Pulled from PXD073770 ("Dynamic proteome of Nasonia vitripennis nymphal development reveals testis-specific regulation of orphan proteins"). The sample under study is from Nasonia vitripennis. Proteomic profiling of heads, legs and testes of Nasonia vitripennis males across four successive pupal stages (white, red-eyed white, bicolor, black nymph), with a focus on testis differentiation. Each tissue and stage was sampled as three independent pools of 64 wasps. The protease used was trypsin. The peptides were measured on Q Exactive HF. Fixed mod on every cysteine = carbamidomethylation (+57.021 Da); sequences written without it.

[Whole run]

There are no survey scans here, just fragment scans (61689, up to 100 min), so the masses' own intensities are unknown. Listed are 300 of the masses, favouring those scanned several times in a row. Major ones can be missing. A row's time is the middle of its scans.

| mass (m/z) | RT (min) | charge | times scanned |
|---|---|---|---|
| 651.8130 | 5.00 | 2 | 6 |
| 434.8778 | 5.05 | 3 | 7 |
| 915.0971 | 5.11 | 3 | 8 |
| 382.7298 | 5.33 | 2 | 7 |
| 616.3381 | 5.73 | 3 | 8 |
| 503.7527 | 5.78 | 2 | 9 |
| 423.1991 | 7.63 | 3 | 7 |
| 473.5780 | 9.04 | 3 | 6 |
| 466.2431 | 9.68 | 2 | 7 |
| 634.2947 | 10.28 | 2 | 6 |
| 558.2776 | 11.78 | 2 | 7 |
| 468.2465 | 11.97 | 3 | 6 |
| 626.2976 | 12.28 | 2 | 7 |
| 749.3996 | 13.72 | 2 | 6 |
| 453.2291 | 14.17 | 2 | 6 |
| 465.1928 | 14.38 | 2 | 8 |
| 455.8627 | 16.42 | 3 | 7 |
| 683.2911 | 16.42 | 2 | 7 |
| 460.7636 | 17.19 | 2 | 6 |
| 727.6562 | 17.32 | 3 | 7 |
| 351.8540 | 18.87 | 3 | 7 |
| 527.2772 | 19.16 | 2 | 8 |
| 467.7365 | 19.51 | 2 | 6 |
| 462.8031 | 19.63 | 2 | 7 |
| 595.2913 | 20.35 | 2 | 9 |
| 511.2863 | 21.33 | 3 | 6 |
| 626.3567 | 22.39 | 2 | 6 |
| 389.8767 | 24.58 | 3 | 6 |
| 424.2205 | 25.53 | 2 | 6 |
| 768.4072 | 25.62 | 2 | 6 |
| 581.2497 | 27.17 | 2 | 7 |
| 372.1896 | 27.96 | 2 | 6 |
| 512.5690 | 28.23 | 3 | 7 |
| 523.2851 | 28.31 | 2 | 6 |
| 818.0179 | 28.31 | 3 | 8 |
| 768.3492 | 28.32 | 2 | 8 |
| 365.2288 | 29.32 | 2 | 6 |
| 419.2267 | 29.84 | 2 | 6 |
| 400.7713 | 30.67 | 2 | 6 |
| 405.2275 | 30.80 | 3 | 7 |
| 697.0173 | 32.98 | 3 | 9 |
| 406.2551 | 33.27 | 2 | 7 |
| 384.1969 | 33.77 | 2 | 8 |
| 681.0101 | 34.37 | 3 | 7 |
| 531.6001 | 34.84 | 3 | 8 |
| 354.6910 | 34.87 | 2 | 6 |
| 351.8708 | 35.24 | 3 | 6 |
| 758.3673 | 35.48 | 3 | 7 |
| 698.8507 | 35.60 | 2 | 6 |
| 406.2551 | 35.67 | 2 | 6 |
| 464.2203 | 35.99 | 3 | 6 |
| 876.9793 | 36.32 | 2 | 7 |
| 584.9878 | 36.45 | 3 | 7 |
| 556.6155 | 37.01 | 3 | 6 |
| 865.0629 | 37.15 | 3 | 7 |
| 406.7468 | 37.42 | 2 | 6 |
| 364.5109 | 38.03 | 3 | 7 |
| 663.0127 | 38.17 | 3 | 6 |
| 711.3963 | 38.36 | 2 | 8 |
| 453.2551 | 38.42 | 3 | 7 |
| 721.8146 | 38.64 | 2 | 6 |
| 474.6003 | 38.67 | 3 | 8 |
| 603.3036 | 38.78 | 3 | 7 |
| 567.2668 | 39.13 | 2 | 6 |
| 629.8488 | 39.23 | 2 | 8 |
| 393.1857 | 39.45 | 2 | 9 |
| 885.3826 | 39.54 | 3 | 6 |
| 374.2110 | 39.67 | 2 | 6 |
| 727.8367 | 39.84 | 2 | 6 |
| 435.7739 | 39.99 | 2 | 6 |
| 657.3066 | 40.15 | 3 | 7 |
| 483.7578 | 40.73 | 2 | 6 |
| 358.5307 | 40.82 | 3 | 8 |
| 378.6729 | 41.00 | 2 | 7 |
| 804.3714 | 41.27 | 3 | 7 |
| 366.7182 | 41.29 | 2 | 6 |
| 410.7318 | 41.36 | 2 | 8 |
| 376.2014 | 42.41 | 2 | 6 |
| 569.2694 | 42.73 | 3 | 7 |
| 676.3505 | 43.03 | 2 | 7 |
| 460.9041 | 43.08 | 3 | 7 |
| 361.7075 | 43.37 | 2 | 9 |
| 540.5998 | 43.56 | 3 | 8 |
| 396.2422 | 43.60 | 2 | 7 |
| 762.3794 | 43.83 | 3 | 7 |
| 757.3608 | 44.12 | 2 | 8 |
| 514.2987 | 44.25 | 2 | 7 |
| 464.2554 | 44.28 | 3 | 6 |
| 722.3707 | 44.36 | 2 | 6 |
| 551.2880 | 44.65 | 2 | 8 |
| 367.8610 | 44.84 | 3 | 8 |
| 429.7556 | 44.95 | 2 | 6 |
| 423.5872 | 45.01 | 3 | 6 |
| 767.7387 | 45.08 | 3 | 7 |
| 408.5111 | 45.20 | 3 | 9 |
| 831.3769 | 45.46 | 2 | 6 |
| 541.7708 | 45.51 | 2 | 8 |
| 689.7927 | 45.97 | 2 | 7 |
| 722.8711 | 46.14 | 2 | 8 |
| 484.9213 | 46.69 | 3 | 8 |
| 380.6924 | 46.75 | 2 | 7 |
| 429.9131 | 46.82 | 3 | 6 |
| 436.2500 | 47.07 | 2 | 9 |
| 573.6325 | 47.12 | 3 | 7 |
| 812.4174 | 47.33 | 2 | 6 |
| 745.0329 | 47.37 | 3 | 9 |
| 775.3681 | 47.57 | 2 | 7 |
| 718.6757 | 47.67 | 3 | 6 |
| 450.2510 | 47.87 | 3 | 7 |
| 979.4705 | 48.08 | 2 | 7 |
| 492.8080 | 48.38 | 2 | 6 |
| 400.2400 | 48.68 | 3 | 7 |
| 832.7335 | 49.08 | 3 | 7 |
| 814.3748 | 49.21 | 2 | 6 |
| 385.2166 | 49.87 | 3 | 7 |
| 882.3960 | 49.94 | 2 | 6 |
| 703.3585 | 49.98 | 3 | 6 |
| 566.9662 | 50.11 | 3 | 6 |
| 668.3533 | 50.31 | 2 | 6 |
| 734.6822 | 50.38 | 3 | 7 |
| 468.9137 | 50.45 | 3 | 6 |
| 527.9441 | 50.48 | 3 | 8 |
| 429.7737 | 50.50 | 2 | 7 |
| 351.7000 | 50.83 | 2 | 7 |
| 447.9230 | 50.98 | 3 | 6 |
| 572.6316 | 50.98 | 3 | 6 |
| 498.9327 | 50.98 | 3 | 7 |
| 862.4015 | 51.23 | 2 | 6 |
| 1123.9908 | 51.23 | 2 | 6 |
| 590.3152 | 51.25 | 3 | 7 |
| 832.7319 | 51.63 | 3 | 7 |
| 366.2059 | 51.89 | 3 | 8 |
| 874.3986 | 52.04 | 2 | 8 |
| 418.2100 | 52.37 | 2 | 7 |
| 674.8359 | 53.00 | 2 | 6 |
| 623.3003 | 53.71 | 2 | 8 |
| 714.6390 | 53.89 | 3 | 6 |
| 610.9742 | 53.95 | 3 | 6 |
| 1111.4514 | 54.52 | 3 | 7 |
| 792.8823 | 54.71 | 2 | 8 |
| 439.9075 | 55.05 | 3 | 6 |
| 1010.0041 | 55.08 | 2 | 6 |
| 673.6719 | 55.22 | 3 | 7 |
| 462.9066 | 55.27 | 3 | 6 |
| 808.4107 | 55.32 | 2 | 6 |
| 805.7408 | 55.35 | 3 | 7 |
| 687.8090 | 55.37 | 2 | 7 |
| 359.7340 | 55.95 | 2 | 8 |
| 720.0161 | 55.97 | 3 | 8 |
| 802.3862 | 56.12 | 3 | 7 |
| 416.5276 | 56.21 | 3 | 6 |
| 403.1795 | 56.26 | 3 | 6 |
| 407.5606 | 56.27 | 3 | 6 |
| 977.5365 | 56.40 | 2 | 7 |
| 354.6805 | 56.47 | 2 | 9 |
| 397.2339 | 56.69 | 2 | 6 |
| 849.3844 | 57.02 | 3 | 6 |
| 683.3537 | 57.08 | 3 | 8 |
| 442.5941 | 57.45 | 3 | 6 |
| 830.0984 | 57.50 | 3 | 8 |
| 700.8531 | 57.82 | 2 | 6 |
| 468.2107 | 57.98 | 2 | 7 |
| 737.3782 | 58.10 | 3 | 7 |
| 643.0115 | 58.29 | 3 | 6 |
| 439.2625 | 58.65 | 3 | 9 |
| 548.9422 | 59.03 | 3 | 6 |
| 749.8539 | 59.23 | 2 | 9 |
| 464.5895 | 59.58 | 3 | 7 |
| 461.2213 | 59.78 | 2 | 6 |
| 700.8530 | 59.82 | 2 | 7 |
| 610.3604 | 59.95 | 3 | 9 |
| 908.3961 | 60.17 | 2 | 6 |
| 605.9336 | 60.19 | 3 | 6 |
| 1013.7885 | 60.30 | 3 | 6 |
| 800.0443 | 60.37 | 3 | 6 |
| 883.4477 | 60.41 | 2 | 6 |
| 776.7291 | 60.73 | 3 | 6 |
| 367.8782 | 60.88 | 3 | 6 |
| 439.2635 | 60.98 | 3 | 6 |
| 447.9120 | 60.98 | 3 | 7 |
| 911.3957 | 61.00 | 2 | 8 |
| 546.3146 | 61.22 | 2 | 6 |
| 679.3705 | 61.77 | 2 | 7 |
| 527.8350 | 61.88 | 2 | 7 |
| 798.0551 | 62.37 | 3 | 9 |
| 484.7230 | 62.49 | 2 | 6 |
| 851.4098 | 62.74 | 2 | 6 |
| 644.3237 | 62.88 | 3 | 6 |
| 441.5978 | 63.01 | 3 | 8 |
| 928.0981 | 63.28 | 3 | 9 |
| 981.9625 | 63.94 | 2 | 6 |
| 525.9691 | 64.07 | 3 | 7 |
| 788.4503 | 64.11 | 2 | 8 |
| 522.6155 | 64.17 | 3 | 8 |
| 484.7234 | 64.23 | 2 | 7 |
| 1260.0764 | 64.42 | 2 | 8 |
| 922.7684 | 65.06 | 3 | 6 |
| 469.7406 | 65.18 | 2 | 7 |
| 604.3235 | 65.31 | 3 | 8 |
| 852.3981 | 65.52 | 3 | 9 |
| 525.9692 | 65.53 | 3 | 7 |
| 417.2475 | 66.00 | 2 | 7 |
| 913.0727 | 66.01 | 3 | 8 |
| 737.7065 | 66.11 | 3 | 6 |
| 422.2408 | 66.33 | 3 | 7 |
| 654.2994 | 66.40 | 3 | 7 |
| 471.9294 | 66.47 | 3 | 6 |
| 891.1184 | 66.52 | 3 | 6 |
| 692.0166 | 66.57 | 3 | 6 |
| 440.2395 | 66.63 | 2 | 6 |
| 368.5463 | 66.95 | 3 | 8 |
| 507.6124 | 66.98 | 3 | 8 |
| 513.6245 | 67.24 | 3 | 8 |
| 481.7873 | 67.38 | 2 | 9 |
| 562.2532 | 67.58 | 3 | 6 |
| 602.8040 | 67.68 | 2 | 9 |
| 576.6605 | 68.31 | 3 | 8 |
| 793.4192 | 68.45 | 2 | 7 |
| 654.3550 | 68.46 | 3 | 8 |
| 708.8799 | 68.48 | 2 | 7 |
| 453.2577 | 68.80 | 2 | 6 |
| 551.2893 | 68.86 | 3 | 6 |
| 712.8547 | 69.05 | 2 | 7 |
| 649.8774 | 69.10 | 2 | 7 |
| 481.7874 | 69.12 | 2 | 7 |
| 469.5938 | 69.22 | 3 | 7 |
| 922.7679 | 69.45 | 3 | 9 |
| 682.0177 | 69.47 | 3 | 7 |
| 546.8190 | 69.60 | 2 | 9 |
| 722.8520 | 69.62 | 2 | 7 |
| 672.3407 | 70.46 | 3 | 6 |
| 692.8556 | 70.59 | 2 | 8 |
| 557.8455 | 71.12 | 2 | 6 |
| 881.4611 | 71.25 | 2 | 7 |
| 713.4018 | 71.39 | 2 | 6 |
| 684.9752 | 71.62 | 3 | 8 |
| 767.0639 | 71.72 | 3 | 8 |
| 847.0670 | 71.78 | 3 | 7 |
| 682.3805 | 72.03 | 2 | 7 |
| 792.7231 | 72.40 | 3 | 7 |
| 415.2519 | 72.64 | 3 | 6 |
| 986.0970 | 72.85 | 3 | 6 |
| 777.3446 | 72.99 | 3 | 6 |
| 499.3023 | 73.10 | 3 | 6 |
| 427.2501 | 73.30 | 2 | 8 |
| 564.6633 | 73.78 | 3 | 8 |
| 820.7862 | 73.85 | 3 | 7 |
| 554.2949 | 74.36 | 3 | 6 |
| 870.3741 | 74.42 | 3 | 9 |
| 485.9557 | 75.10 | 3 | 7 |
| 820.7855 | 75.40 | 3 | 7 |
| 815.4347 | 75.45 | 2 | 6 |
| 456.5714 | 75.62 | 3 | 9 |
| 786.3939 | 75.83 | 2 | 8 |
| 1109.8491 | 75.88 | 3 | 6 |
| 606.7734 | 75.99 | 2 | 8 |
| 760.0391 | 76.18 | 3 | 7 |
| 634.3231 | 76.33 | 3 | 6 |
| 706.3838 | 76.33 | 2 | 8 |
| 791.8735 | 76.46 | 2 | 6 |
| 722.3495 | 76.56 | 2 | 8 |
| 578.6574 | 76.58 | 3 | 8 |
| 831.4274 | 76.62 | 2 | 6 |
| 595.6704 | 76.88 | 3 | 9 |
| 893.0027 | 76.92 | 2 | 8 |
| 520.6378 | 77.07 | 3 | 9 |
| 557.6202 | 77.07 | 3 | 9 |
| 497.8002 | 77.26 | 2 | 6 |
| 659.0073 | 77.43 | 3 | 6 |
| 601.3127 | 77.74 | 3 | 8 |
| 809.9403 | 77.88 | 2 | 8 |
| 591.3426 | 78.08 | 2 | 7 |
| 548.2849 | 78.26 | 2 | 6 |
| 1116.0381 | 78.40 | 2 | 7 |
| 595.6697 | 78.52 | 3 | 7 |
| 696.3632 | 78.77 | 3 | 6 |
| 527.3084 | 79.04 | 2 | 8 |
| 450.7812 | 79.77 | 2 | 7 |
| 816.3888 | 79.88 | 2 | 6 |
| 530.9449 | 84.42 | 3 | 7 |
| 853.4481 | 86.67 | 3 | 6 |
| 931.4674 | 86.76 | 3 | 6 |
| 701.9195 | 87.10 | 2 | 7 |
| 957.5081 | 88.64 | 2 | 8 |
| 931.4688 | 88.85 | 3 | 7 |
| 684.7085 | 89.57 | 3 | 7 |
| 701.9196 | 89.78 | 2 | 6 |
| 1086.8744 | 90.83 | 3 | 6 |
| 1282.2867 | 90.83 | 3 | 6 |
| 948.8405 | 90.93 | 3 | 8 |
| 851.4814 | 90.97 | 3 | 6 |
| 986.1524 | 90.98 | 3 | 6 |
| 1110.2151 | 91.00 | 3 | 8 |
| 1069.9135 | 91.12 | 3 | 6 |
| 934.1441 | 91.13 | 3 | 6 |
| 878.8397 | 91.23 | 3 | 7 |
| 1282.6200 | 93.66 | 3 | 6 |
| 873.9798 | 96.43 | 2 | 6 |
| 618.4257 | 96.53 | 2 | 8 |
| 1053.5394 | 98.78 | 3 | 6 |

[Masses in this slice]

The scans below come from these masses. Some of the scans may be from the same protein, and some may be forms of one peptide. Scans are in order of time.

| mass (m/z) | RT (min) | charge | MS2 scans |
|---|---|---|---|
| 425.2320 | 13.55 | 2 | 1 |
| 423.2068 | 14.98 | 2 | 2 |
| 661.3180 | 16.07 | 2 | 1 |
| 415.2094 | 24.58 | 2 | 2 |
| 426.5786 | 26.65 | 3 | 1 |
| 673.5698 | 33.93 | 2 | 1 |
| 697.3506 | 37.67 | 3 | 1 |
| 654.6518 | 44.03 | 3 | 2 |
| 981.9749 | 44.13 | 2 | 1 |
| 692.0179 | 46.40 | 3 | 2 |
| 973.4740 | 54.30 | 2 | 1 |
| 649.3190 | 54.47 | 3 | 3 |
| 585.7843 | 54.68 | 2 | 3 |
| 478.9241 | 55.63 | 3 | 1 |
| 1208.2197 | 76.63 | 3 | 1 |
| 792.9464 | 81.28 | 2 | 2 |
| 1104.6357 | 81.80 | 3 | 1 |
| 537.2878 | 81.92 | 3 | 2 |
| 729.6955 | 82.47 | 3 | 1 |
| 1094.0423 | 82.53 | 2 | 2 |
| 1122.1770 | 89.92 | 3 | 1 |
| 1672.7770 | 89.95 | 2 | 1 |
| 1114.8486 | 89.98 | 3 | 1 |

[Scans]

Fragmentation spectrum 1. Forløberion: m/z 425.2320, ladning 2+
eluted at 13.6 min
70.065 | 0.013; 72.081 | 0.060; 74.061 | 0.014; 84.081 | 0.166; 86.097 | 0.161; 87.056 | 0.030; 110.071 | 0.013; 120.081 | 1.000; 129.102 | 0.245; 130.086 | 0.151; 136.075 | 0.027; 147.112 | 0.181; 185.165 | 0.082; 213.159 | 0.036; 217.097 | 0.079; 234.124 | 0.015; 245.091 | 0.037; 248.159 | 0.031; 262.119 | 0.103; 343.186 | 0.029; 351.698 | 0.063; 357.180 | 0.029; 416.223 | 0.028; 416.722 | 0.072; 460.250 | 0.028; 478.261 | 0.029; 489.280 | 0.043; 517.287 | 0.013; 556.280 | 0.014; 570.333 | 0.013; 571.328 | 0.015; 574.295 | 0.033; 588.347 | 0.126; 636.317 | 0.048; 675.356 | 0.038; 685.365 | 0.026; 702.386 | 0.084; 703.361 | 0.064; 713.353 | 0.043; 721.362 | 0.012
Sequence: FNVRGEK
Probability: 99%
Annotated peaks: 147.112 = y1, 489.280 = y4, 588.347 = y5, 702.386 = y6, 351.698 = y6(2+), 262.119 = b2, 517.287 = b4, 703.361 = b6, 129.102 = y1-H2O, 130.086 = y1-NH3, 570.333 = y5-H2O, 571.328 = y5-NH3, 685.365 = y6-NH3, 343.186 = y6-NH3(2+), 245.091 = b2-NH3, 234.124 = a2, 675.356 = a6, 416.223 = parent-H2O(2+), 416.722 = parent-NH3(2+), 72.081 = imm(V), 84.081 = imm(K-NH3), 87.056 = imm(N), 120.081 = imm(F)

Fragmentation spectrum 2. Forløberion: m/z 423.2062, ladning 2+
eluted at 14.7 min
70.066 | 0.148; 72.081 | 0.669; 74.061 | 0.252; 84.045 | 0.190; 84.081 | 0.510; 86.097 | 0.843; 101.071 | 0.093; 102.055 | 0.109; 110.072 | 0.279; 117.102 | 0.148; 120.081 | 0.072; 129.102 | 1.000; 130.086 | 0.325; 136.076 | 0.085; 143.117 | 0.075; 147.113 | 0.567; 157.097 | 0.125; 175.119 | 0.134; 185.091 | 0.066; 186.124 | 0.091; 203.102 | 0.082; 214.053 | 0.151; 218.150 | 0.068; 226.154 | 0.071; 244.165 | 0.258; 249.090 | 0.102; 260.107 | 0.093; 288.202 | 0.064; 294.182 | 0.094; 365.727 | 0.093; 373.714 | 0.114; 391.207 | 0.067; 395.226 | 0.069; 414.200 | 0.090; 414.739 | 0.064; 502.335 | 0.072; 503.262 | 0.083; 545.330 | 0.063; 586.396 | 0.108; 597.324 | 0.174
Sequence: TM[Oxidation]TTTFK
Probability: 99%
Annotated peaks: 147.113 = y1, 294.182 = y2, 395.226 = y3, 597.324 = y5, 249.090 = b2, 129.102 = y1-H2O, 130.086 = y1-NH3, 185.091 = b2-CH4SO, 74.061 = a1, 391.207 = parent-CH4SO(2+), 414.200 = parent-H2O(2+), 84.081 = imm(K-NH3), 120.081 = imm(F)

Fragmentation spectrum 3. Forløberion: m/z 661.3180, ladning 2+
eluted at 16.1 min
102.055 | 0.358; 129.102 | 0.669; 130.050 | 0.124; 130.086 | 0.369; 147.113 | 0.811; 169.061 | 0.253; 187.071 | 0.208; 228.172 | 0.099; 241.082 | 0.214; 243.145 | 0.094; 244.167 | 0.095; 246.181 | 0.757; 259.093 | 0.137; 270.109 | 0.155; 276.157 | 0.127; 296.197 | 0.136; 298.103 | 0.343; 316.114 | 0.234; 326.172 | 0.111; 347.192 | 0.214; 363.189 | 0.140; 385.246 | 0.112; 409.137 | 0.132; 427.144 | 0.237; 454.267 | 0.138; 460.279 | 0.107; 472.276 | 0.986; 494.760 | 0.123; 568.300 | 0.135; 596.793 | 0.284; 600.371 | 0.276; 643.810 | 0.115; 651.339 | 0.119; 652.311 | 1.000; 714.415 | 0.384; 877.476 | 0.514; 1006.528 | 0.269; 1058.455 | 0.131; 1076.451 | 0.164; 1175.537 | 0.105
Sequence: EGEEYNKPEVK
Probability: 99%
Annotated peaks: 147.113 = y1, 246.181 = y2, 472.276 = y4, 600.371 = y5, 714.415 = y6, 877.476 = y7, 1006.528 = y8, 596.793 = y10(2+), 187.071 = b2, 316.114 = b3, 1076.451 = b9, 129.102 = y1-H2O, 130.086 = y1-NH3, 228.172 = y2-H2O, 454.267 = y4-H2O, 494.760 = y8-H2O(2+), 169.061 = b2-H2O, 298.103 = b3-H2O, 427.144 = b4-H2O, 102.055 = a1, 652.311 = parent-H2O(2+), 241.082 = int EE-H2O, 243.145 = int NK, 259.093 = int EE, 326.172 = int PEV

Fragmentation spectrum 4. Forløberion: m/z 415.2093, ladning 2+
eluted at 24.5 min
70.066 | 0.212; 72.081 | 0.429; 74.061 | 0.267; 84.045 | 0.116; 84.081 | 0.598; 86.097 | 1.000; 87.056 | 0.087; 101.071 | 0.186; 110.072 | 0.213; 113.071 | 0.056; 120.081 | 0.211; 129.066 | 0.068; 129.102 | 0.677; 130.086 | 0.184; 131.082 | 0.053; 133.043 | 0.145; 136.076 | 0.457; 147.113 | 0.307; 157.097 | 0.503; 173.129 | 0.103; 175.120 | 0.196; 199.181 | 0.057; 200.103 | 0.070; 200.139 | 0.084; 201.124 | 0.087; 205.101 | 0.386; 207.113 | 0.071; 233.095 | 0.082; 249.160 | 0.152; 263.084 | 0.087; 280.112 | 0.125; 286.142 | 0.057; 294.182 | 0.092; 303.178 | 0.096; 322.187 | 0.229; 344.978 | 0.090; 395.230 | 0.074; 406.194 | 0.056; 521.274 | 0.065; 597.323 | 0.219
Compared with scan 2, the neutral mass is about 15.99 Da lighter. Recurring here: scan 2's y1, y2, y3 and y5. Moved by the same mass: scan 2's b2 to 233.095.
Sequence: TMTTTFK
Probability: 99%
Annotated peaks: 147.113 = y1, 294.182 = y2, 395.230 = y3, 597.323 = y5, 233.095 = b2, 129.102 = y1-H2O, 130.086 = y1-NH3, 74.061 = a1, 205.101 = a2, 84.081 = imm(K-NH3), 120.081 = imm(F)

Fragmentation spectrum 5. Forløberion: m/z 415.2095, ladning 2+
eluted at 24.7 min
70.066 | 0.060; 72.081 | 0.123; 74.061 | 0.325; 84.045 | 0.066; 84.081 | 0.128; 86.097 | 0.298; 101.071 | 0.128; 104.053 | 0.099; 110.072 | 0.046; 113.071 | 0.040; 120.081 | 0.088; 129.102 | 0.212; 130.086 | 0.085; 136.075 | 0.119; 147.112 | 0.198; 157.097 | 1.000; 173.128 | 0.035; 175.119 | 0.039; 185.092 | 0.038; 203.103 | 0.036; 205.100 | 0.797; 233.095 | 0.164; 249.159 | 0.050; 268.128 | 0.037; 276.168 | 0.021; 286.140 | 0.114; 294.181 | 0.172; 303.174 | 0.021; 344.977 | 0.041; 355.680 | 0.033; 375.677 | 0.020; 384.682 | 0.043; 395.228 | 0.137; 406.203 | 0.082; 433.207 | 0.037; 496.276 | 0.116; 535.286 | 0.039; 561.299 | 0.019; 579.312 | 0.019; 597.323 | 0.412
Same precursor as scan 4 and at about the same time. The peaks in common include scan 4's b2, y1, y2, y3 and y5.
Sequence: TMTTTFK
Probability: 99%
Annotated peaks: 147.112 = y1, 294.181 = y2, 395.228 = y3, 496.276 = y4, 597.323 = y5, 233.095 = b2, 129.102 = y1-H2O, 130.086 = y1-NH3, 276.168 = y2-H2O, 579.312 = y5-H2O, 355.680 = y6-H2O(2+), 74.061 = a1, 205.100 = a2, 406.203 = parent-H2O(2+), 185.092 = int TT-H2O, 203.103 = int TT, 84.081 = imm(K-NH3), 104.053 = imm(M), 120.081 = imm(F)

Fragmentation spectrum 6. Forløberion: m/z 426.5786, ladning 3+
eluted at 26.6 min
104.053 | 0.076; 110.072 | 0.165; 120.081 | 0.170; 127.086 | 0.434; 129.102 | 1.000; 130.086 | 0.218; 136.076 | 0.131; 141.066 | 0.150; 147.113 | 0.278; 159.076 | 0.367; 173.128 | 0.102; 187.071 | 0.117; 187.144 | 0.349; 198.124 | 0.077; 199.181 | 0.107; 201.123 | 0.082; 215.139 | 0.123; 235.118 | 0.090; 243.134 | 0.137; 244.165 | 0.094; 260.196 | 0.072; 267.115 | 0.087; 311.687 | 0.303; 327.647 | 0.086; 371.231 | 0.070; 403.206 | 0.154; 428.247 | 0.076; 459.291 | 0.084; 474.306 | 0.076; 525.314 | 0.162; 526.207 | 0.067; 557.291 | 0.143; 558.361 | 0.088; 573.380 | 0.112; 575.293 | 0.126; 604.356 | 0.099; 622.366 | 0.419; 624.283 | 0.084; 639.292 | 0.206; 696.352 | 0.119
Sequence: GEKIEVPHQLK
Probability: 99%
Annotated peaks: 147.113 = y1, 260.196 = y2, 525.314 = y4, 622.366 = y5, 311.687 = y5(2+), 187.071 = b2, 428.247 = b4, 557.291 = b5, 129.102 = y1-H2O, 130.086 = y1-NH3, 371.231 = y3-NH3, 159.076 = a2, 110.072 = imm(H)

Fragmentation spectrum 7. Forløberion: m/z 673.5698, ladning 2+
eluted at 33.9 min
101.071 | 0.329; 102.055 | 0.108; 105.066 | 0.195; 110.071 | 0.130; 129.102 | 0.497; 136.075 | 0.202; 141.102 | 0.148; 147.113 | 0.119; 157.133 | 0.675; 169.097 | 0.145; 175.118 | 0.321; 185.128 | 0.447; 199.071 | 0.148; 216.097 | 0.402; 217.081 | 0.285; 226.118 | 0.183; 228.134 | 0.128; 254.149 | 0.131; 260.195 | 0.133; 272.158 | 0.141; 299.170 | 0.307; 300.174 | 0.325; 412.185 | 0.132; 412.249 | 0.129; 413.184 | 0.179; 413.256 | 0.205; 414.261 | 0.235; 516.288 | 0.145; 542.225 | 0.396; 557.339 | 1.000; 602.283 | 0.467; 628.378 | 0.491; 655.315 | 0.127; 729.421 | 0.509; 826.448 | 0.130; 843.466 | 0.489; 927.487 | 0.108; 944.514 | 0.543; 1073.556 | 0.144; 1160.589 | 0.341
Sequence: no confident match
Some peaks fit a peptide that may have been co-isolated: ALSETNTAPSVVR, charge 2, m/z 672.86; its peaks: 175.118 = y1, 185.128 = b2, 272.158 = b3, 557.339 = y5, 628.378 = y6, 729.421 = y7, 843.466 = y8, 944.514 = y9, 1073.556 = y10, 1160.589 = y11

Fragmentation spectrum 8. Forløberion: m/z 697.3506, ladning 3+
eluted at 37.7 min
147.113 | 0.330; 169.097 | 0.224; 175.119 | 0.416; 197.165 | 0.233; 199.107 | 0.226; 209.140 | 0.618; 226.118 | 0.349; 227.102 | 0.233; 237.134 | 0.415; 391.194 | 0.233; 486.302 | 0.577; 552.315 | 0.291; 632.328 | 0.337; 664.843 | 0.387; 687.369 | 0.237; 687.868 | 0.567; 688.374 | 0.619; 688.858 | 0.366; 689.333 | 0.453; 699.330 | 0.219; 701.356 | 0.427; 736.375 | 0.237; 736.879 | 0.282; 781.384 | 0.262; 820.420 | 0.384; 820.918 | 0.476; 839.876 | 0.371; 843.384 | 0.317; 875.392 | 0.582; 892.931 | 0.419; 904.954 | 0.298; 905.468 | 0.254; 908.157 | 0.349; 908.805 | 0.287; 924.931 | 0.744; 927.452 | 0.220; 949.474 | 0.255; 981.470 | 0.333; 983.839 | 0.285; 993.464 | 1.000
Sequence: KLVASSLM[Oxidation]NHPDNDYLTR
Probability: 90%
Annotated peaks: 175.119 = y1, 552.315 = y4, 781.384 = y6, 391.194 = y6(2+), 993.464 = y8, 839.876 = y14(2+), 875.392 = y15(2+), 924.931 = y16(2+), 981.470 = y17(2+), 892.931 = y16-CH4SO(2+), 949.474 = y17-CH4SO(2+)

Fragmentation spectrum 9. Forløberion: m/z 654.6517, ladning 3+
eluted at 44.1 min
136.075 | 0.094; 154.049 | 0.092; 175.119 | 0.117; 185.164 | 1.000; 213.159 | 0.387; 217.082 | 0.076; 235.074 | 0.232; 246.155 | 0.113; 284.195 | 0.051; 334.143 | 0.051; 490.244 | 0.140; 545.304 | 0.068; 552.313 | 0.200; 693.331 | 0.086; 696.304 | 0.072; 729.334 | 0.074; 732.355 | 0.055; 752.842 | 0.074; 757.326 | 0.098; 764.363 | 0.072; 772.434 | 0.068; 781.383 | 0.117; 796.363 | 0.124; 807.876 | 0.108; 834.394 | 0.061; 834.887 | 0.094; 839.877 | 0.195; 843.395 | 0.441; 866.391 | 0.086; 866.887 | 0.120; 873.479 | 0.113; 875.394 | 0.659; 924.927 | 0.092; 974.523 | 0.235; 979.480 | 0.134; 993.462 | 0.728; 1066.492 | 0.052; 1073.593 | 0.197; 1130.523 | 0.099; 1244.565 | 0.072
Against scan 8, the neutral mass is about 128.10 Da lighter. Recurring here: that scan's y1, y4, y6, y8, y14(2+), y15(2+) and y16(2+).
Sequence: LVASSLM[Oxidation]NHPDNDYLTR
Probability: 99%
Annotated peaks: 175.119 = y1, 552.313 = y4, 781.383 = y6, 993.462 = y8, 1130.523 = y9, 1244.565 = y10, 696.304 = y11(2+), 752.842 = y12(2+), 796.363 = y13(2+), 839.877 = y14(2+), 875.394 = y15(2+), 924.927 = y16(2+), 213.159 = b2, 284.195 = b3, 764.363 = y6-NH3, 807.876 = y14-CH4SO(2+), 843.395 = y15-CH4SO(2+), 866.391 = y15-H2O(2+), 866.887 = y15-NH3(2+), 834.887 = b15-H2O(2+), 185.164 = a2, 136.075 = imm(Y)

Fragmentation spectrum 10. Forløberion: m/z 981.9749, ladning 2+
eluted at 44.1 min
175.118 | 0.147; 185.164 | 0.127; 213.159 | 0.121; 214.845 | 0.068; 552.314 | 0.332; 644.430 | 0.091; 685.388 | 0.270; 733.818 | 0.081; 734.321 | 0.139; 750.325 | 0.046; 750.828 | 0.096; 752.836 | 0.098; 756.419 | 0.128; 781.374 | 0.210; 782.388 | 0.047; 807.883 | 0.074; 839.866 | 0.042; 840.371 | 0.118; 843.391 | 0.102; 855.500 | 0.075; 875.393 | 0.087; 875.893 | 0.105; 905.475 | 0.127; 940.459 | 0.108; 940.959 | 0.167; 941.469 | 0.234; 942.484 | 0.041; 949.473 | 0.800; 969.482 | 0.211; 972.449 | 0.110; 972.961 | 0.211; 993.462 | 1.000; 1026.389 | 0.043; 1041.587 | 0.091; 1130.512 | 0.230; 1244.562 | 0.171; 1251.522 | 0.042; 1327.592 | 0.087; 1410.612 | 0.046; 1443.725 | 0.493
Sequence: LVASSLM[Oxidation]NHPDNDYLTR via the M+1 peak
Probability: 99%
Annotated peaks: 175.118 = y1, 552.314 = y4, 781.374 = y6, 993.462 = y8, 1130.512 = y9, 1244.562 = y10, 752.836 = y12(2+), 839.866 = y14(2+), 875.393 = y15(2+), 213.159 = b2, 969.482 = b9, 1410.612 = b13, 1327.592 = y11-CH4SO, 843.391 = y15-CH4SO(2+), 905.475 = b9-CH4SO, 185.164 = a2, 949.473 = parent-CH4SO(2+), 972.449 = parent-H2O(2+), 972.961 = parent-NH3(2+), 840.371 = y14(2+) isotope, 875.893 = y15(2+) isotope

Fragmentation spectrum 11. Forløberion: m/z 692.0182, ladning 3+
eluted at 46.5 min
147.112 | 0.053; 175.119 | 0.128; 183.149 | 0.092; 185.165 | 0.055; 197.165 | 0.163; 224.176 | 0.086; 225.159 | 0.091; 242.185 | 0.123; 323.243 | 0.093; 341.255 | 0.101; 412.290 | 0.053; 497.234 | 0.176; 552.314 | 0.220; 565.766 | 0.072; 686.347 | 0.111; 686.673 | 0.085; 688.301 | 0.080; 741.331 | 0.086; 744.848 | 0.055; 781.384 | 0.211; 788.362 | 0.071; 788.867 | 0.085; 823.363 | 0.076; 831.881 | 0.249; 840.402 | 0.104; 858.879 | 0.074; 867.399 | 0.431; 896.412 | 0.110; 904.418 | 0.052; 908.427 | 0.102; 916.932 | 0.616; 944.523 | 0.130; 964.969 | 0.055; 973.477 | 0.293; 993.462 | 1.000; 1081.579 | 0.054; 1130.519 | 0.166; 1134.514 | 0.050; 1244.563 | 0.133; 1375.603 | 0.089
Compared with scan 8, the neutral mass is about 16.00 Da lighter. Shared peaks include that scan's y1, y4, y6 and y8. Shifted by that mass, divided by the ion's charge: scan 8's y14(2+) to 831.881, y15(2+) to 867.399, y16(2+) to 916.932, y17(2+) to 973.477.
Sequence: KLVASSLMNHPDNDYLTR
Probability: 99%
Annotated peaks: 175.119 = y1, 552.314 = y4, 781.384 = y6, 896.412 = y7, 993.462 = y8, 497.234 = y8(2+), 1130.519 = y9, 565.766 = y9(2+), 1244.563 = y10, 1375.603 = y11, 688.301 = y11(2+), 744.848 = y12(2+), 788.362 = y13(2+), 831.881 = y14(2+), 867.399 = y15(2+), 916.932 = y16(2+), 973.477 = y17(2+), 242.185 = b2, 341.255 = b3, 412.290 = b4, 944.523 = b9, 1081.579 = b10, 823.363 = y14-NH3(2+), 858.879 = y15-NH3(2+), 908.427 = y16-NH3(2+), 964.969 = y17-NH3(2+), 224.176 = b2-H2O, 225.159 = b2-NH3, 323.243 = b3-H2O, 686.347 = parent-NH3(3+), 788.867 = y13(2+) isotope

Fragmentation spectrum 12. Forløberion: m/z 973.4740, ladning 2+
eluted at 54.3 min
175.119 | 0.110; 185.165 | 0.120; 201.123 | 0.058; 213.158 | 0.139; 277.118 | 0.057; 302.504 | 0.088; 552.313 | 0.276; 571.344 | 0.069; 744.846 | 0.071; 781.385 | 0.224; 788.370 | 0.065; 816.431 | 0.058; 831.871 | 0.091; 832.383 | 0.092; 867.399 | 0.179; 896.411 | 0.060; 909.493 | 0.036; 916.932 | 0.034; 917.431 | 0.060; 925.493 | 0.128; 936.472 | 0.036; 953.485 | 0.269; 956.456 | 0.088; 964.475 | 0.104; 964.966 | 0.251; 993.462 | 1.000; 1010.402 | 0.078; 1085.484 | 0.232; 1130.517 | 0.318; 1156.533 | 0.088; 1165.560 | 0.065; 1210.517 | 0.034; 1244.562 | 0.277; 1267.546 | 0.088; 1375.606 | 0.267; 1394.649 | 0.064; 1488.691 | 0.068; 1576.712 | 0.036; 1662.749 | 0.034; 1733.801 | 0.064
Compared with scan 9, this peptide measures about 16.00 Da lighter. Shared peaks include that scan's b2, y1, y4, y6, y8, y9 and y10. Moved by the same mass, divided by the ion's charge: that scan's y12(2+) to 744.846, y13(2+) to 788.370, y14(2+) to 831.871, y15(2+) to 867.399, y16(2+) to 916.932.
Sequence: LVASSLMNHPDNDYLTR
Probability: 99%
Annotated peaks: 175.119 = y1, 552.313 = y4, 781.385 = y6, 896.411 = y7, 993.462 = y8, 1130.517 = y9, 1244.562 = y10, 1375.606 = y11, 1488.691 = y12, 744.846 = y12(2+), 788.370 = y13(2+), 1662.749 = y14, 831.871 = y14(2+), 1733.801 = y15, 867.399 = y15(2+), 916.932 = y16(2+), 213.158 = b2, 571.344 = b6, 816.431 = b8, 953.485 = b9, 1165.560 = b11, 1394.649 = b13, 185.165 = a2, 925.493 = a9, 964.475 = parent-H2O(2+), 964.966 = parent-NH3(2+), 201.123 = int SL, 917.431 = y16(2+) isotope

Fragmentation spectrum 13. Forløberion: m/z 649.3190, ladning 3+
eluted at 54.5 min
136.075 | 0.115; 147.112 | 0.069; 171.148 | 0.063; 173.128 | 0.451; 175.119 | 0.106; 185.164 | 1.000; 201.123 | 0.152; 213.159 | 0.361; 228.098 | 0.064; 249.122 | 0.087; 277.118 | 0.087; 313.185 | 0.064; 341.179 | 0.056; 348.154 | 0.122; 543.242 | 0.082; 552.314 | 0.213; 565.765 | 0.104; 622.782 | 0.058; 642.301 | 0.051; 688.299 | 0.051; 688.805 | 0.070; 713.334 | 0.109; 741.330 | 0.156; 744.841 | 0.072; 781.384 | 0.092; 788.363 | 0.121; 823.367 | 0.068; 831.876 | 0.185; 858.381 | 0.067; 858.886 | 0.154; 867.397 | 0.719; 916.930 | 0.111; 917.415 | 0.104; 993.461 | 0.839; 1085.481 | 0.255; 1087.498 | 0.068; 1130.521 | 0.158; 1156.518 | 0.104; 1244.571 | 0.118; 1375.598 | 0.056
Same neutral mass as scan 12, at another charge and at about the same time. The peaks in common include scan 12's y9, y10, y11, y12(2+), y13(2+), y14(2+), y15(2+) and y16(2+).
Sequence: LVASSLMNHPDNDYLTR
Probability: 99%
Annotated peaks: 175.119 = y1, 552.314 = y4, 781.384 = y6, 993.461 = y8, 1130.521 = y9, 565.765 = y9(2+), 1244.571 = y10, 622.782 = y10(2+), 1375.598 = y11, 688.299 = y11(2+), 744.841 = y12(2+), 788.363 = y13(2+), 831.876 = y14(2+), 867.397 = y15(2+), 916.930 = y16(2+), 213.159 = b2, 823.367 = y14-NH3(2+), 858.381 = y15-H2O(2+), 858.886 = y15-NH3(2+), 688.805 = b13-H2O(2+), 185.164 = a2, 173.128 = int SL-CO, 201.123 = int SL, 136.075 = imm(Y)

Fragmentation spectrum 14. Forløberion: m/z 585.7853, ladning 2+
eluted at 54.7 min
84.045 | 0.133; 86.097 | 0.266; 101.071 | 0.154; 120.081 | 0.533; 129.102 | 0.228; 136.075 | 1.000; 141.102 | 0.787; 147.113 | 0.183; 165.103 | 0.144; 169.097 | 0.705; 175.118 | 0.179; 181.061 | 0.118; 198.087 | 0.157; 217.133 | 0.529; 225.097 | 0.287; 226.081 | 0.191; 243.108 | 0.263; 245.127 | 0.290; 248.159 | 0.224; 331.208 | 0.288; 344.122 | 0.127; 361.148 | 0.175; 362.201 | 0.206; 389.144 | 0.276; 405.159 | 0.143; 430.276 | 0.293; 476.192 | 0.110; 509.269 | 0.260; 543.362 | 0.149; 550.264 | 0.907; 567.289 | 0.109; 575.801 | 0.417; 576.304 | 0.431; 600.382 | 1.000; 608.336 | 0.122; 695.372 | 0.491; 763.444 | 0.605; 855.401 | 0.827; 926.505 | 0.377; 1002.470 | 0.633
Sequence: APFCSVFNTK
Probability: 99%
Annotated peaks: 147.113 = y1, 248.159 = y2, 362.201 = y3, 509.269 = y4, 608.336 = y5, 695.372 = y6, 855.401 = y7, 1002.470 = y8, 550.264 = y9(2+), 169.097 = b2, 476.192 = b4, 129.102 = y1-H2O, 141.102 = a2, 217.133 = int PF-CO, 245.127 = int PF, 405.159 = int PFC, 120.081 = imm(F)
Likely interfering peptide: QNYYGLVGVR, charge 2, m/z 584.81; its peaks: 175.118 = y1, 243.108 = b2, 331.208 = y3, 430.276 = y4, 543.362 = y5, 600.382 = y6, 763.444 = y7, 926.505 = y8

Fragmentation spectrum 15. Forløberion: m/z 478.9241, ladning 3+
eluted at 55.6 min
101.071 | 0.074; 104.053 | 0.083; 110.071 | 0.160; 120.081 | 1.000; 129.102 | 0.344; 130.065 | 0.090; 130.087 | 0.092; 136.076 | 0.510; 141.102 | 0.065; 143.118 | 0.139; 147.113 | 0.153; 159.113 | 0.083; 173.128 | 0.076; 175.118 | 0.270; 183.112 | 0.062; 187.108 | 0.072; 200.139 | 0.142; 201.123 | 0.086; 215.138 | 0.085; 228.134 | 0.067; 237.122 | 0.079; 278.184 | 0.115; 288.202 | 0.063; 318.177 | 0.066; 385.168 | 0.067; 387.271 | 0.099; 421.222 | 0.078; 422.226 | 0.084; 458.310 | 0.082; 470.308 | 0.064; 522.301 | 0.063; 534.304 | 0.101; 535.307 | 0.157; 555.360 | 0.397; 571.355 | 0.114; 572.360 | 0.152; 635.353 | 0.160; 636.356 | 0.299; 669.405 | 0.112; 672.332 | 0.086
Sequence: ESSVVTYNPAVLR
Probability: 99%
Annotated peaks: 175.118 = y1, 288.202 = y2, 387.271 = y3, 458.310 = y4, 555.360 = y5, 278.184 = y5(2+), 669.405 = y6, 385.168 = b4-H2O, 136.076 = imm(Y)

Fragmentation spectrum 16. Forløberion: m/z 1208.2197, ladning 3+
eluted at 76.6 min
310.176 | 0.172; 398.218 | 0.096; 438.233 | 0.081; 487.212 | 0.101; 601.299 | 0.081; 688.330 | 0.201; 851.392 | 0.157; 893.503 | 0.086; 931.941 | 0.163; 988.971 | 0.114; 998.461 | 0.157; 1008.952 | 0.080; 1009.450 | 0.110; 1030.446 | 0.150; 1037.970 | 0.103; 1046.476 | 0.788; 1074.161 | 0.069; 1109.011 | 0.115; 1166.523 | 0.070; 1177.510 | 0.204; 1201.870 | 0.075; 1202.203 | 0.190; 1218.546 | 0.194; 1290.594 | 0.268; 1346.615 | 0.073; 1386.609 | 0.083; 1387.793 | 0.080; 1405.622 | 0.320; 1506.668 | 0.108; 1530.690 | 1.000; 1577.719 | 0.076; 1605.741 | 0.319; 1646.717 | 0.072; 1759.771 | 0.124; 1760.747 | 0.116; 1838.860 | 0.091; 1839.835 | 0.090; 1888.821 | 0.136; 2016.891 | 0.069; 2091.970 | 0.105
Sequence: AESDEDRNLFIDTVKENDPSQGYFYSYQYK via the M+1 peak
Probability: 99%
Annotated peaks: 310.176 = y2, 438.233 = y3, 601.299 = y4, 688.330 = y5, 851.392 = y6, 998.461 = y7, 1218.546 = y9, 1346.615 = y10, 1530.690 = y12, 1759.771 = y14, 2016.891 = y16, 1008.952 = y16(2+), 1109.011 = y18(2+), 1166.523 = y19(2+), 1030.446 = b9, 1177.510 = b10, 1290.594 = b11, 1405.622 = b12, 1506.668 = b13, 1605.741 = b14, 931.941 = b16(2+), 988.971 = b17(2+), 1046.476 = b18(2+), 1037.970 = b18-NH3(2+), 1201.870 = parent-H2O(3+), 1202.203 = parent-NH3(3+), 487.212 = int KEND, 1009.450 = y16(2+) isotope

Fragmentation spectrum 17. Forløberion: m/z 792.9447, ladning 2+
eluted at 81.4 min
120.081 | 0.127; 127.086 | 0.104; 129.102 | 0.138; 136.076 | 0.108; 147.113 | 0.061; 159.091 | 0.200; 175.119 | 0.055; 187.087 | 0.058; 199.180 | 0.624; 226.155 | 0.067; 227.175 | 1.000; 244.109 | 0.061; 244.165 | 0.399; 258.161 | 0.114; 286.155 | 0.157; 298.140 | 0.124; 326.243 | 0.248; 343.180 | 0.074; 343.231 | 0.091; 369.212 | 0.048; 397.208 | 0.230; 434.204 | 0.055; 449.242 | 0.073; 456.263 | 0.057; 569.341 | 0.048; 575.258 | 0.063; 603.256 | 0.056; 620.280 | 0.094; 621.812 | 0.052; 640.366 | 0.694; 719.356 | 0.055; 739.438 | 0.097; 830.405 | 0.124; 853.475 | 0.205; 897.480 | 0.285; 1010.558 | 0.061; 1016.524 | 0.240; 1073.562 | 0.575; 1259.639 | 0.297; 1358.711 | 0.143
Sequence: IIVWGYNVPAEVPK
Probability: 99%
Annotated peaks: 147.113 = y1, 244.165 = y2, 343.231 = y3, 640.366 = y6, 739.438 = y7, 853.475 = y8, 1073.562 = y10, 1259.639 = y11, 1358.711 = y12, 227.175 = b2, 326.243 = b3, 569.341 = b5, 129.102 = y1-H2O, 226.155 = y2-H2O, 621.812 = y11-NH3(2+), 199.180 = a2, 244.109 = int WG, 258.161 = int VW-CO, 286.155 = int VW, 298.140 = int PAE, 397.208 = int VPAE, 434.204 = int GYNV, 456.263 = int IVWG, 136.076 = imm(Y), 159.091 = imm(W)

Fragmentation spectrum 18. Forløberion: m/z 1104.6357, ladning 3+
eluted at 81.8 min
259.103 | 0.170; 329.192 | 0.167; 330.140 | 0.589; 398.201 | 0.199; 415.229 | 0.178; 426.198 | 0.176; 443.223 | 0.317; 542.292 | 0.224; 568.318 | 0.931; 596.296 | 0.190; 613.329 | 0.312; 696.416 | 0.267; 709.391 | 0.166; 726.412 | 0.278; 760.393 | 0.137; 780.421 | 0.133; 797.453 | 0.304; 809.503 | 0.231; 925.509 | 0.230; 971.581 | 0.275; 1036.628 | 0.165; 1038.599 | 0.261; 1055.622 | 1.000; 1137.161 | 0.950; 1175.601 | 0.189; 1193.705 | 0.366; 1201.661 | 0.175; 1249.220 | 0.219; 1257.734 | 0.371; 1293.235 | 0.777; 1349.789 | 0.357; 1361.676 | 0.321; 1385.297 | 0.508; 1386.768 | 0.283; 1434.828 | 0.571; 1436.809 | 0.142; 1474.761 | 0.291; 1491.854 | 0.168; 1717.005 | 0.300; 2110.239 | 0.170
Sequence: SGNAIVALAQIYPAPKPVEIEIQVLKPAAPGR via the M+1 peak
Probability: 99%
Annotated peaks: 329.192 = y3, 568.318 = y6, 696.416 = y7, 809.503 = y8, 1036.628 = y10, 1717.005 = y16, 971.581 = y18(2+), 2110.239 = y20, 1055.622 = y20(2+), 1137.161 = y21(2+), 1193.705 = y22(2+), 1257.734 = y23(2+), 1293.235 = y24(2+), 1349.789 = y25(2+), 1385.297 = y26(2+), 1434.828 = y27(2+), 259.103 = b3, 330.140 = b4, 443.223 = b5, 542.292 = b6, 613.329 = b7, 726.412 = b8, 797.453 = b9, 925.509 = b10, 1038.599 = b11, 1201.661 = b12, 1491.854 = b29(2+), 1249.220 = y23-NH3(2+), 426.198 = b5-NH3, 596.296 = b7-NH3, 709.391 = b8-NH3, 780.421 = b9-NH3, 415.229 = a5

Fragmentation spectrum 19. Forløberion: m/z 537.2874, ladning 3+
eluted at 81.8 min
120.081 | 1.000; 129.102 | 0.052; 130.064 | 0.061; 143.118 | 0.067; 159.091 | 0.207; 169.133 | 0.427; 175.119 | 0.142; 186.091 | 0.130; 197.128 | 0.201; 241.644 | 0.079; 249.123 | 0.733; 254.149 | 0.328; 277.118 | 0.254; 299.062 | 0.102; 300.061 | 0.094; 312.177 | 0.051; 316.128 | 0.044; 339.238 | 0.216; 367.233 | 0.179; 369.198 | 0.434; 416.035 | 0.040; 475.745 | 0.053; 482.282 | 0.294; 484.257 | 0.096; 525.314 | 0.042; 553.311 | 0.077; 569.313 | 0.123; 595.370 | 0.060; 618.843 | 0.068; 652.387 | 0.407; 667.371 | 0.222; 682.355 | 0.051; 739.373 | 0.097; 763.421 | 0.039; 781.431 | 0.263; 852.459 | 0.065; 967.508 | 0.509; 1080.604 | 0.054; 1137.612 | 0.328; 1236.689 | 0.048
Sequence: FEPVGIWEGLIGHR
Probability: 99%
Annotated peaks: 175.119 = y1, 312.177 = y2, 369.198 = y3, 482.282 = y4, 241.644 = y4(2+), 595.370 = y5, 652.387 = y6, 781.431 = y7, 967.508 = y8, 484.257 = y8(2+), 1137.612 = y10, 569.313 = y10(2+), 1236.689 = y11, 618.843 = y11(2+), 667.371 = y12(2+), 277.118 = b2, 763.421 = y7-H2O, 475.745 = y8-NH3(2+), 249.123 = a2, 169.133 = int PV-CO, 197.128 = int PV, 254.149 = int PVG, 316.128 = int WE, 367.233 = int PVGI, 553.311 = int PVGIW, 682.355 = int PVGIWE, 120.081 = imm(F), 159.091 = imm(W)

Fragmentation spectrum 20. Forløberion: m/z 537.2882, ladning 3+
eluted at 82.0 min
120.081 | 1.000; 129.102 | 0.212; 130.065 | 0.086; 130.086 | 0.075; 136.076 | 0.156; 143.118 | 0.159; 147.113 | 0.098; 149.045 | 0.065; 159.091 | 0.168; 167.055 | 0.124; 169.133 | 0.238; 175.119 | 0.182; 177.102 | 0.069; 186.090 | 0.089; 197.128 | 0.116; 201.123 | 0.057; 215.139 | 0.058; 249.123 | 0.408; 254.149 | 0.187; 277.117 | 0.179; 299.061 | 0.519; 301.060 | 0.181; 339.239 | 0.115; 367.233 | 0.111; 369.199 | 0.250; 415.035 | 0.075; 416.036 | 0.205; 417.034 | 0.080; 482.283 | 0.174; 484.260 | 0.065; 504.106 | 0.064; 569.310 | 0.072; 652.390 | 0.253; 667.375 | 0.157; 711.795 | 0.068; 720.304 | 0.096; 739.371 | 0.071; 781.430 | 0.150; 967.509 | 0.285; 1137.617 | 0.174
Same precursor as scan 19 and at about the same time. The peaks in common include that scan's y4, y6, y7, y8, y8(2+), y10, y10(2+) and y12(2+).
Sequence: FEPVGIWEGLIGHR
Probability: 99%
Annotated peaks: 175.119 = y1, 369.199 = y3, 482.283 = y4, 652.390 = y6, 781.430 = y7, 967.509 = y8, 484.260 = y8(2+), 1137.617 = y10, 569.310 = y10(2+), 667.375 = y12(2+), 277.117 = b2, 249.123 = a2, 169.133 = int PV-CO, 197.128 = int PV, 254.149 = int PVG, 367.233 = int PVGI, 120.081 = imm(F), 159.091 = imm(W)

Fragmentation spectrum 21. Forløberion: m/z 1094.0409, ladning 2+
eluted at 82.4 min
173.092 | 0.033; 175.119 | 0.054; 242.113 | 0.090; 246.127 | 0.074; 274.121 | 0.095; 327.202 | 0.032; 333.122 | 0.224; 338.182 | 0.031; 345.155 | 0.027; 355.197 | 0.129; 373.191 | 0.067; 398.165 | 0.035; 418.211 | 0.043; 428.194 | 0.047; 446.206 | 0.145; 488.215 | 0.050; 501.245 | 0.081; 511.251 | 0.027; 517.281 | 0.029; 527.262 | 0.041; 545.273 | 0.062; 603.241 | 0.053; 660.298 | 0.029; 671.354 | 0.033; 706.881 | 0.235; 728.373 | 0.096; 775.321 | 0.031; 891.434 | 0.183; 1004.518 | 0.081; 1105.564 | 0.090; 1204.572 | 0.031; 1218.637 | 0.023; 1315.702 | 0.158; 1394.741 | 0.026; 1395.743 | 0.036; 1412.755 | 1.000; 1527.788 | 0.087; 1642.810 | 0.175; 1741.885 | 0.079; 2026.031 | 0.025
Sequence: TACLVDDPPLTIYGGIYYR
Probability: 99%
Annotated peaks: 175.119 = y1, 338.182 = y2, 501.245 = y3, 671.354 = y5, 728.373 = y6, 891.434 = y7, 1004.518 = y8, 1105.564 = y9, 1315.702 = y11, 1412.755 = y12, 706.881 = y12(2+), 1527.788 = y13, 1642.810 = y14, 1741.885 = y15, 173.092 = b2, 333.122 = b3, 446.206 = b4, 545.273 = b5, 660.298 = b6, 775.321 = b7, 1394.741 = y12-H2O, 428.194 = b4-H2O, 527.262 = b5-H2O, 418.211 = a4, 517.281 = a5, 246.127 = int CL-CO, 274.121 = int CL, 373.191 = int CLV, 488.215 = int CLVD, 1395.743 = y12-H2O isotope

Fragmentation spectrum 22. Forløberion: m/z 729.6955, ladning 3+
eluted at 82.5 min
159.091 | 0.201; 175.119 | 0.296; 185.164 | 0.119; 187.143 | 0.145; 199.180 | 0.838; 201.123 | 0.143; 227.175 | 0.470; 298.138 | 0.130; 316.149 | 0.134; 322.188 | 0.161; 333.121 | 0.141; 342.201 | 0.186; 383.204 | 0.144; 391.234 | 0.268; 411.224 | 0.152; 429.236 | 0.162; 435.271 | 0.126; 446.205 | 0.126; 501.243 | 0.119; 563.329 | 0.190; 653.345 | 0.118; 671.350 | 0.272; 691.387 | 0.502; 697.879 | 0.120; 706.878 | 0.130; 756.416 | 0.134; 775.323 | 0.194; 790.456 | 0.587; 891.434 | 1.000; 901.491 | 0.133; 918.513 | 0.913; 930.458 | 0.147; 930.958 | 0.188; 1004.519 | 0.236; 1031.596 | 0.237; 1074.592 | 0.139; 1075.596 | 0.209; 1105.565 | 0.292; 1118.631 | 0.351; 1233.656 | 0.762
Same neutral mass as scan 21, at another charge and at about the same time. Shared peaks include scan 21's b7, y1, y3, y5, y7, y8, y9 and y12(2+).
Sequence: TACLVDDPPLTIYGGIYYR
Probability: 99%
Annotated peaks: 175.119 = y1, 501.243 = y3, 671.350 = y5, 891.434 = y7, 1004.519 = y8, 1105.565 = y9, 706.878 = y12(2+), 333.121 = b3, 446.205 = b4, 775.323 = b7, 697.879 = y12-H2O(2+)
Likely interfering peptide: LLDSLQVQQLFR, charge 2, m/z 730.42; its peaks: 227.175 = b2, 322.188 = y2, 342.201 = b3, 429.236 = b4, 435.271 = y3, 563.329 = y4, 691.387 = y5, 790.456 = y6, 918.513 = y7, 1031.596 = y8, 1118.631 = y9, 1233.656 = y10

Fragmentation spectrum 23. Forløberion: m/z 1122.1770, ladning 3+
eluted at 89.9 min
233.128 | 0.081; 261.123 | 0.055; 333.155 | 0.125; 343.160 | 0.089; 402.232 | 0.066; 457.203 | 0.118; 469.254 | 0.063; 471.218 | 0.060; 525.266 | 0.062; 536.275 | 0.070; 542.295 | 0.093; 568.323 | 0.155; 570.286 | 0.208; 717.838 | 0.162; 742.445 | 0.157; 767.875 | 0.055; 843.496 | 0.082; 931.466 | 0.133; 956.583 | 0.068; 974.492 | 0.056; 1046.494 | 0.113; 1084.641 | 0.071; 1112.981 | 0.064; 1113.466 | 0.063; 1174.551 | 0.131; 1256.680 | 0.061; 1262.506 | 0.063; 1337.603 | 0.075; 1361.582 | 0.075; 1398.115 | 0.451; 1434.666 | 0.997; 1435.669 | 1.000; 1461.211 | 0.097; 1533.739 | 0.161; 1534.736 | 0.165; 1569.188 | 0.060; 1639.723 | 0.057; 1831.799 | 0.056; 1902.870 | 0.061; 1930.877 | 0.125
Sequence: VQDNIPNSWSGYEGYVVPYQDTFDVFFR and a sodium ion in place of a proton (+21.982 Da), position not fixed by the fragments
Probability: 40%
Annotated peaks: 469.254 = y3, 568.323 = y4, 931.466 = y7, 1046.494 = y8, 1174.551 = y9, 1337.603 = y10, 1434.666 = y11, 717.838 = y11(2+), 1533.739 = y12, 1398.115 = y23(2+), 1569.188 = y26(2+), 343.160 = b3, 457.203 = b4, 570.286 = b5, 1831.799 = b16, 542.295 = a5, 233.128 = int PY-CO, 261.123 = int PY, 471.218 = int QDNI, 1435.669 = y11 isotope, 1534.736 = y12 isotope

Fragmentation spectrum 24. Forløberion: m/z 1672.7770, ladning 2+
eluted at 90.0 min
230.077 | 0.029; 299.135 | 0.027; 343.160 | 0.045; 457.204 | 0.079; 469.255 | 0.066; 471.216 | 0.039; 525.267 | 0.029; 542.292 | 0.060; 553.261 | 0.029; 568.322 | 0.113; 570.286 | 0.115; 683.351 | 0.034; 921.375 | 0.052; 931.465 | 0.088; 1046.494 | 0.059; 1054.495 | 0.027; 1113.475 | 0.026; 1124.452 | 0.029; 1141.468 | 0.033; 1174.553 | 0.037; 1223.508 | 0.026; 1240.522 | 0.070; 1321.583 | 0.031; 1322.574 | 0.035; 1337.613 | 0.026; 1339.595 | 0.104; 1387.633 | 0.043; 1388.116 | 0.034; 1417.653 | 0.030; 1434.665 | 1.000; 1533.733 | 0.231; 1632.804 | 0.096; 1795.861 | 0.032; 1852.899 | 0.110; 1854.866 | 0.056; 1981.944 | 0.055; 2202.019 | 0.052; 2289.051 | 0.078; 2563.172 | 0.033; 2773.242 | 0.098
Sequence: VQDNIPNSWSGYEGYVVPYQDTFDVFFR via the M+2 peak
Probability: 99%
Annotated peaks: 469.255 = y3, 568.322 = y4, 683.351 = y5, 931.465 = y7, 1046.494 = y8, 1174.553 = y9, 1337.613 = y10, 1434.665 = y11, 1533.733 = y12, 1632.804 = y13, 1795.861 = y14, 1852.899 = y15, 1981.944 = y16, 2202.019 = y18, 2289.051 = y19, 2773.242 = y23, 343.160 = b3, 457.204 = b4, 570.286 = b5, 1054.495 = b9, 1417.653 = y11-NH3, 553.261 = b5-NH3, 542.292 = a5, 230.077 = int DN, 299.135 = int PNS, 471.216 = int QDNI

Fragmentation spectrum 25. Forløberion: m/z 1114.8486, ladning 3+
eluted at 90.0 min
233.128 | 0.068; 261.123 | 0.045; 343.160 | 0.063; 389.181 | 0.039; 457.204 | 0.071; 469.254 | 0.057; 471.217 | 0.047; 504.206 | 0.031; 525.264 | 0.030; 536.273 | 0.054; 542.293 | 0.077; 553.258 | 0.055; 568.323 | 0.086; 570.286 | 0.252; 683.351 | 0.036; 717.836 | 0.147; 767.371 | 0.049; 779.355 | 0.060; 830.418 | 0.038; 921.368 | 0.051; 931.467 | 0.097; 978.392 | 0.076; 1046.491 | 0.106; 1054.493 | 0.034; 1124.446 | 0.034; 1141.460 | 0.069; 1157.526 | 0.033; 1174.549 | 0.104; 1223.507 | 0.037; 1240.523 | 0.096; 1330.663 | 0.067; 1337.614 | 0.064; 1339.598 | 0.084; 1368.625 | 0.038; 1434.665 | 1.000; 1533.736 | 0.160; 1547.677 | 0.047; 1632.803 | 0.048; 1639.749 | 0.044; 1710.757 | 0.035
Sequence: VQDNIPNSWSGYEGYVVPYQDTFDVFFR
Probability: 99%
Annotated peaks: 469.254 = y3, 568.323 = y4, 683.351 = y5, 830.418 = y6, 931.467 = y7, 1046.491 = y8, 1174.549 = y9, 1337.614 = y10, 1434.665 = y11, 717.836 = y11(2+), 1533.736 = y12, 767.371 = y12(2+), 1632.803 = y13, 343.160 = b3, 457.204 = b4, 570.286 = b5, 1054.493 = b9, 1547.677 = b14, 1157.526 = y9-NH3, 553.258 = b5-NH3, 542.293 = a5, 233.128 = int PY-CO, 261.123 = int PY, 389.181 = int PYQ, 471.217 = int QDNI, 504.206 = int PYQD

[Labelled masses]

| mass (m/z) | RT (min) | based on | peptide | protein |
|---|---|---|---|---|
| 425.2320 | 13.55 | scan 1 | FNVRGEK | Uncharacterized protein (A0A7M7G394) |
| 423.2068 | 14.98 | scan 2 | TM[Oxidation]TTTFK | Uncharacterized protein (A0A7M7G394) |
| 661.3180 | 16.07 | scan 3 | EGEEYNKPEVK | Uncharacterized protein (A0A7M7G394) |
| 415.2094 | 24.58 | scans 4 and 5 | TMTTTFK | Uncharacterized protein (A0A7M7G394) |
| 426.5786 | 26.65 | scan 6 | GEKIEVPHQLK | Uncharacterized protein (A0A7M7G394) |
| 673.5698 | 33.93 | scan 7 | not assigned | - |
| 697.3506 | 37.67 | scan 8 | KLVASSLM[Oxidation]NHPDNDYLTR | Uncharacterized protein (A0A7M7G394) |
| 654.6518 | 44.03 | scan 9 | LVASSLM[Oxidation]NHPDNDYLTR | Uncharacterized protein (A0A7M7G394) |
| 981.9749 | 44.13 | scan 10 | LVASSLM[Oxidation]NHPDNDYLTR via the M+1 peak | Uncharacterized protein (A0A7M7G394) |
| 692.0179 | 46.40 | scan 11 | KLVASSLMNHPDNDYLTR | Uncharacterized protein (A0A7M7G394) |
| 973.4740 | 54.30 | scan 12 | LVASSLMNHPDNDYLTR | Uncharacterized protein (A0A7M7G394) |
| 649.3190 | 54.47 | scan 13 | LVASSLMNHPDNDYLTR | Uncharacterized protein (A0A7M7G394) |
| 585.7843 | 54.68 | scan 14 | APFCSVFNTK | Uncharacterized protein (A0A7M7G394) |
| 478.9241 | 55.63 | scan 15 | ESSVVTYNPAVLR | Uncharacterized protein (A0A7M7G394) |
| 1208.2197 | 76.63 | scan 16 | AESDEDRNLFIDTVKENDPSQGYFYSYQYK via the M+1 peak | Uncharacterized protein (A0A7M7G394) |
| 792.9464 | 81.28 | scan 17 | IIVWGYNVPAEVPK | Uncharacterized protein (A0A7M7G394) |
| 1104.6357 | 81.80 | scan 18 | SGNAIVALAQIYPAPKPVEIEIQVLKPAAPGR via the M+1 peak | Uncharacterized protein (A0A7M7G394) |
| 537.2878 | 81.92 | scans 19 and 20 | FEPVGIWEGLIGHR | Uncharacterized protein (A0A7M7G394) |
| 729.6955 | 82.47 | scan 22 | TACLVDDPPLTIYGGIYYR | Uncharacterized protein (A0A7M7G394) |
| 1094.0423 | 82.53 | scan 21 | TACLVDDPPLTIYGGIYYR | Uncharacterized protein (A0A7M7G394) |
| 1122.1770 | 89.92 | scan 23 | VQDNIPNSWSGYEGYVVPYQDTFDVFFR with a sodium ion in place of a proton (+21.982 Da) (unlocalised) (only a guess) | Uncharacterized protein (A0A7M7G394), if the peptide is right |
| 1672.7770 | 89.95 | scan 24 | VQDNIPNSWSGYEGYVVPYQDTFDVFFR via the M+2 peak | Uncharacterized protein (A0A7M7G394) |
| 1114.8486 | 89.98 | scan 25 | VQDNIPNSWSGYEGYVVPYQDTFDVFFR | Uncharacterized protein (A0A7M7G394) |

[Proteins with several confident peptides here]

- Scans 1, 2, 3, 4, 5, 6, 8, 9, 10, 11, 12, 13, 14, 15, 16, 17, 18, 19, 20, 21, 22, 24 and 25: 14 peptides of Uncharacterized protein (100118159, A0A7M7G394). These scans cover residues 32-44, 96-109, 134-161, 171-215, 228-241, 253-281, 284-340 and 388-398 of its 408 residues. Scan 23 may belong here too.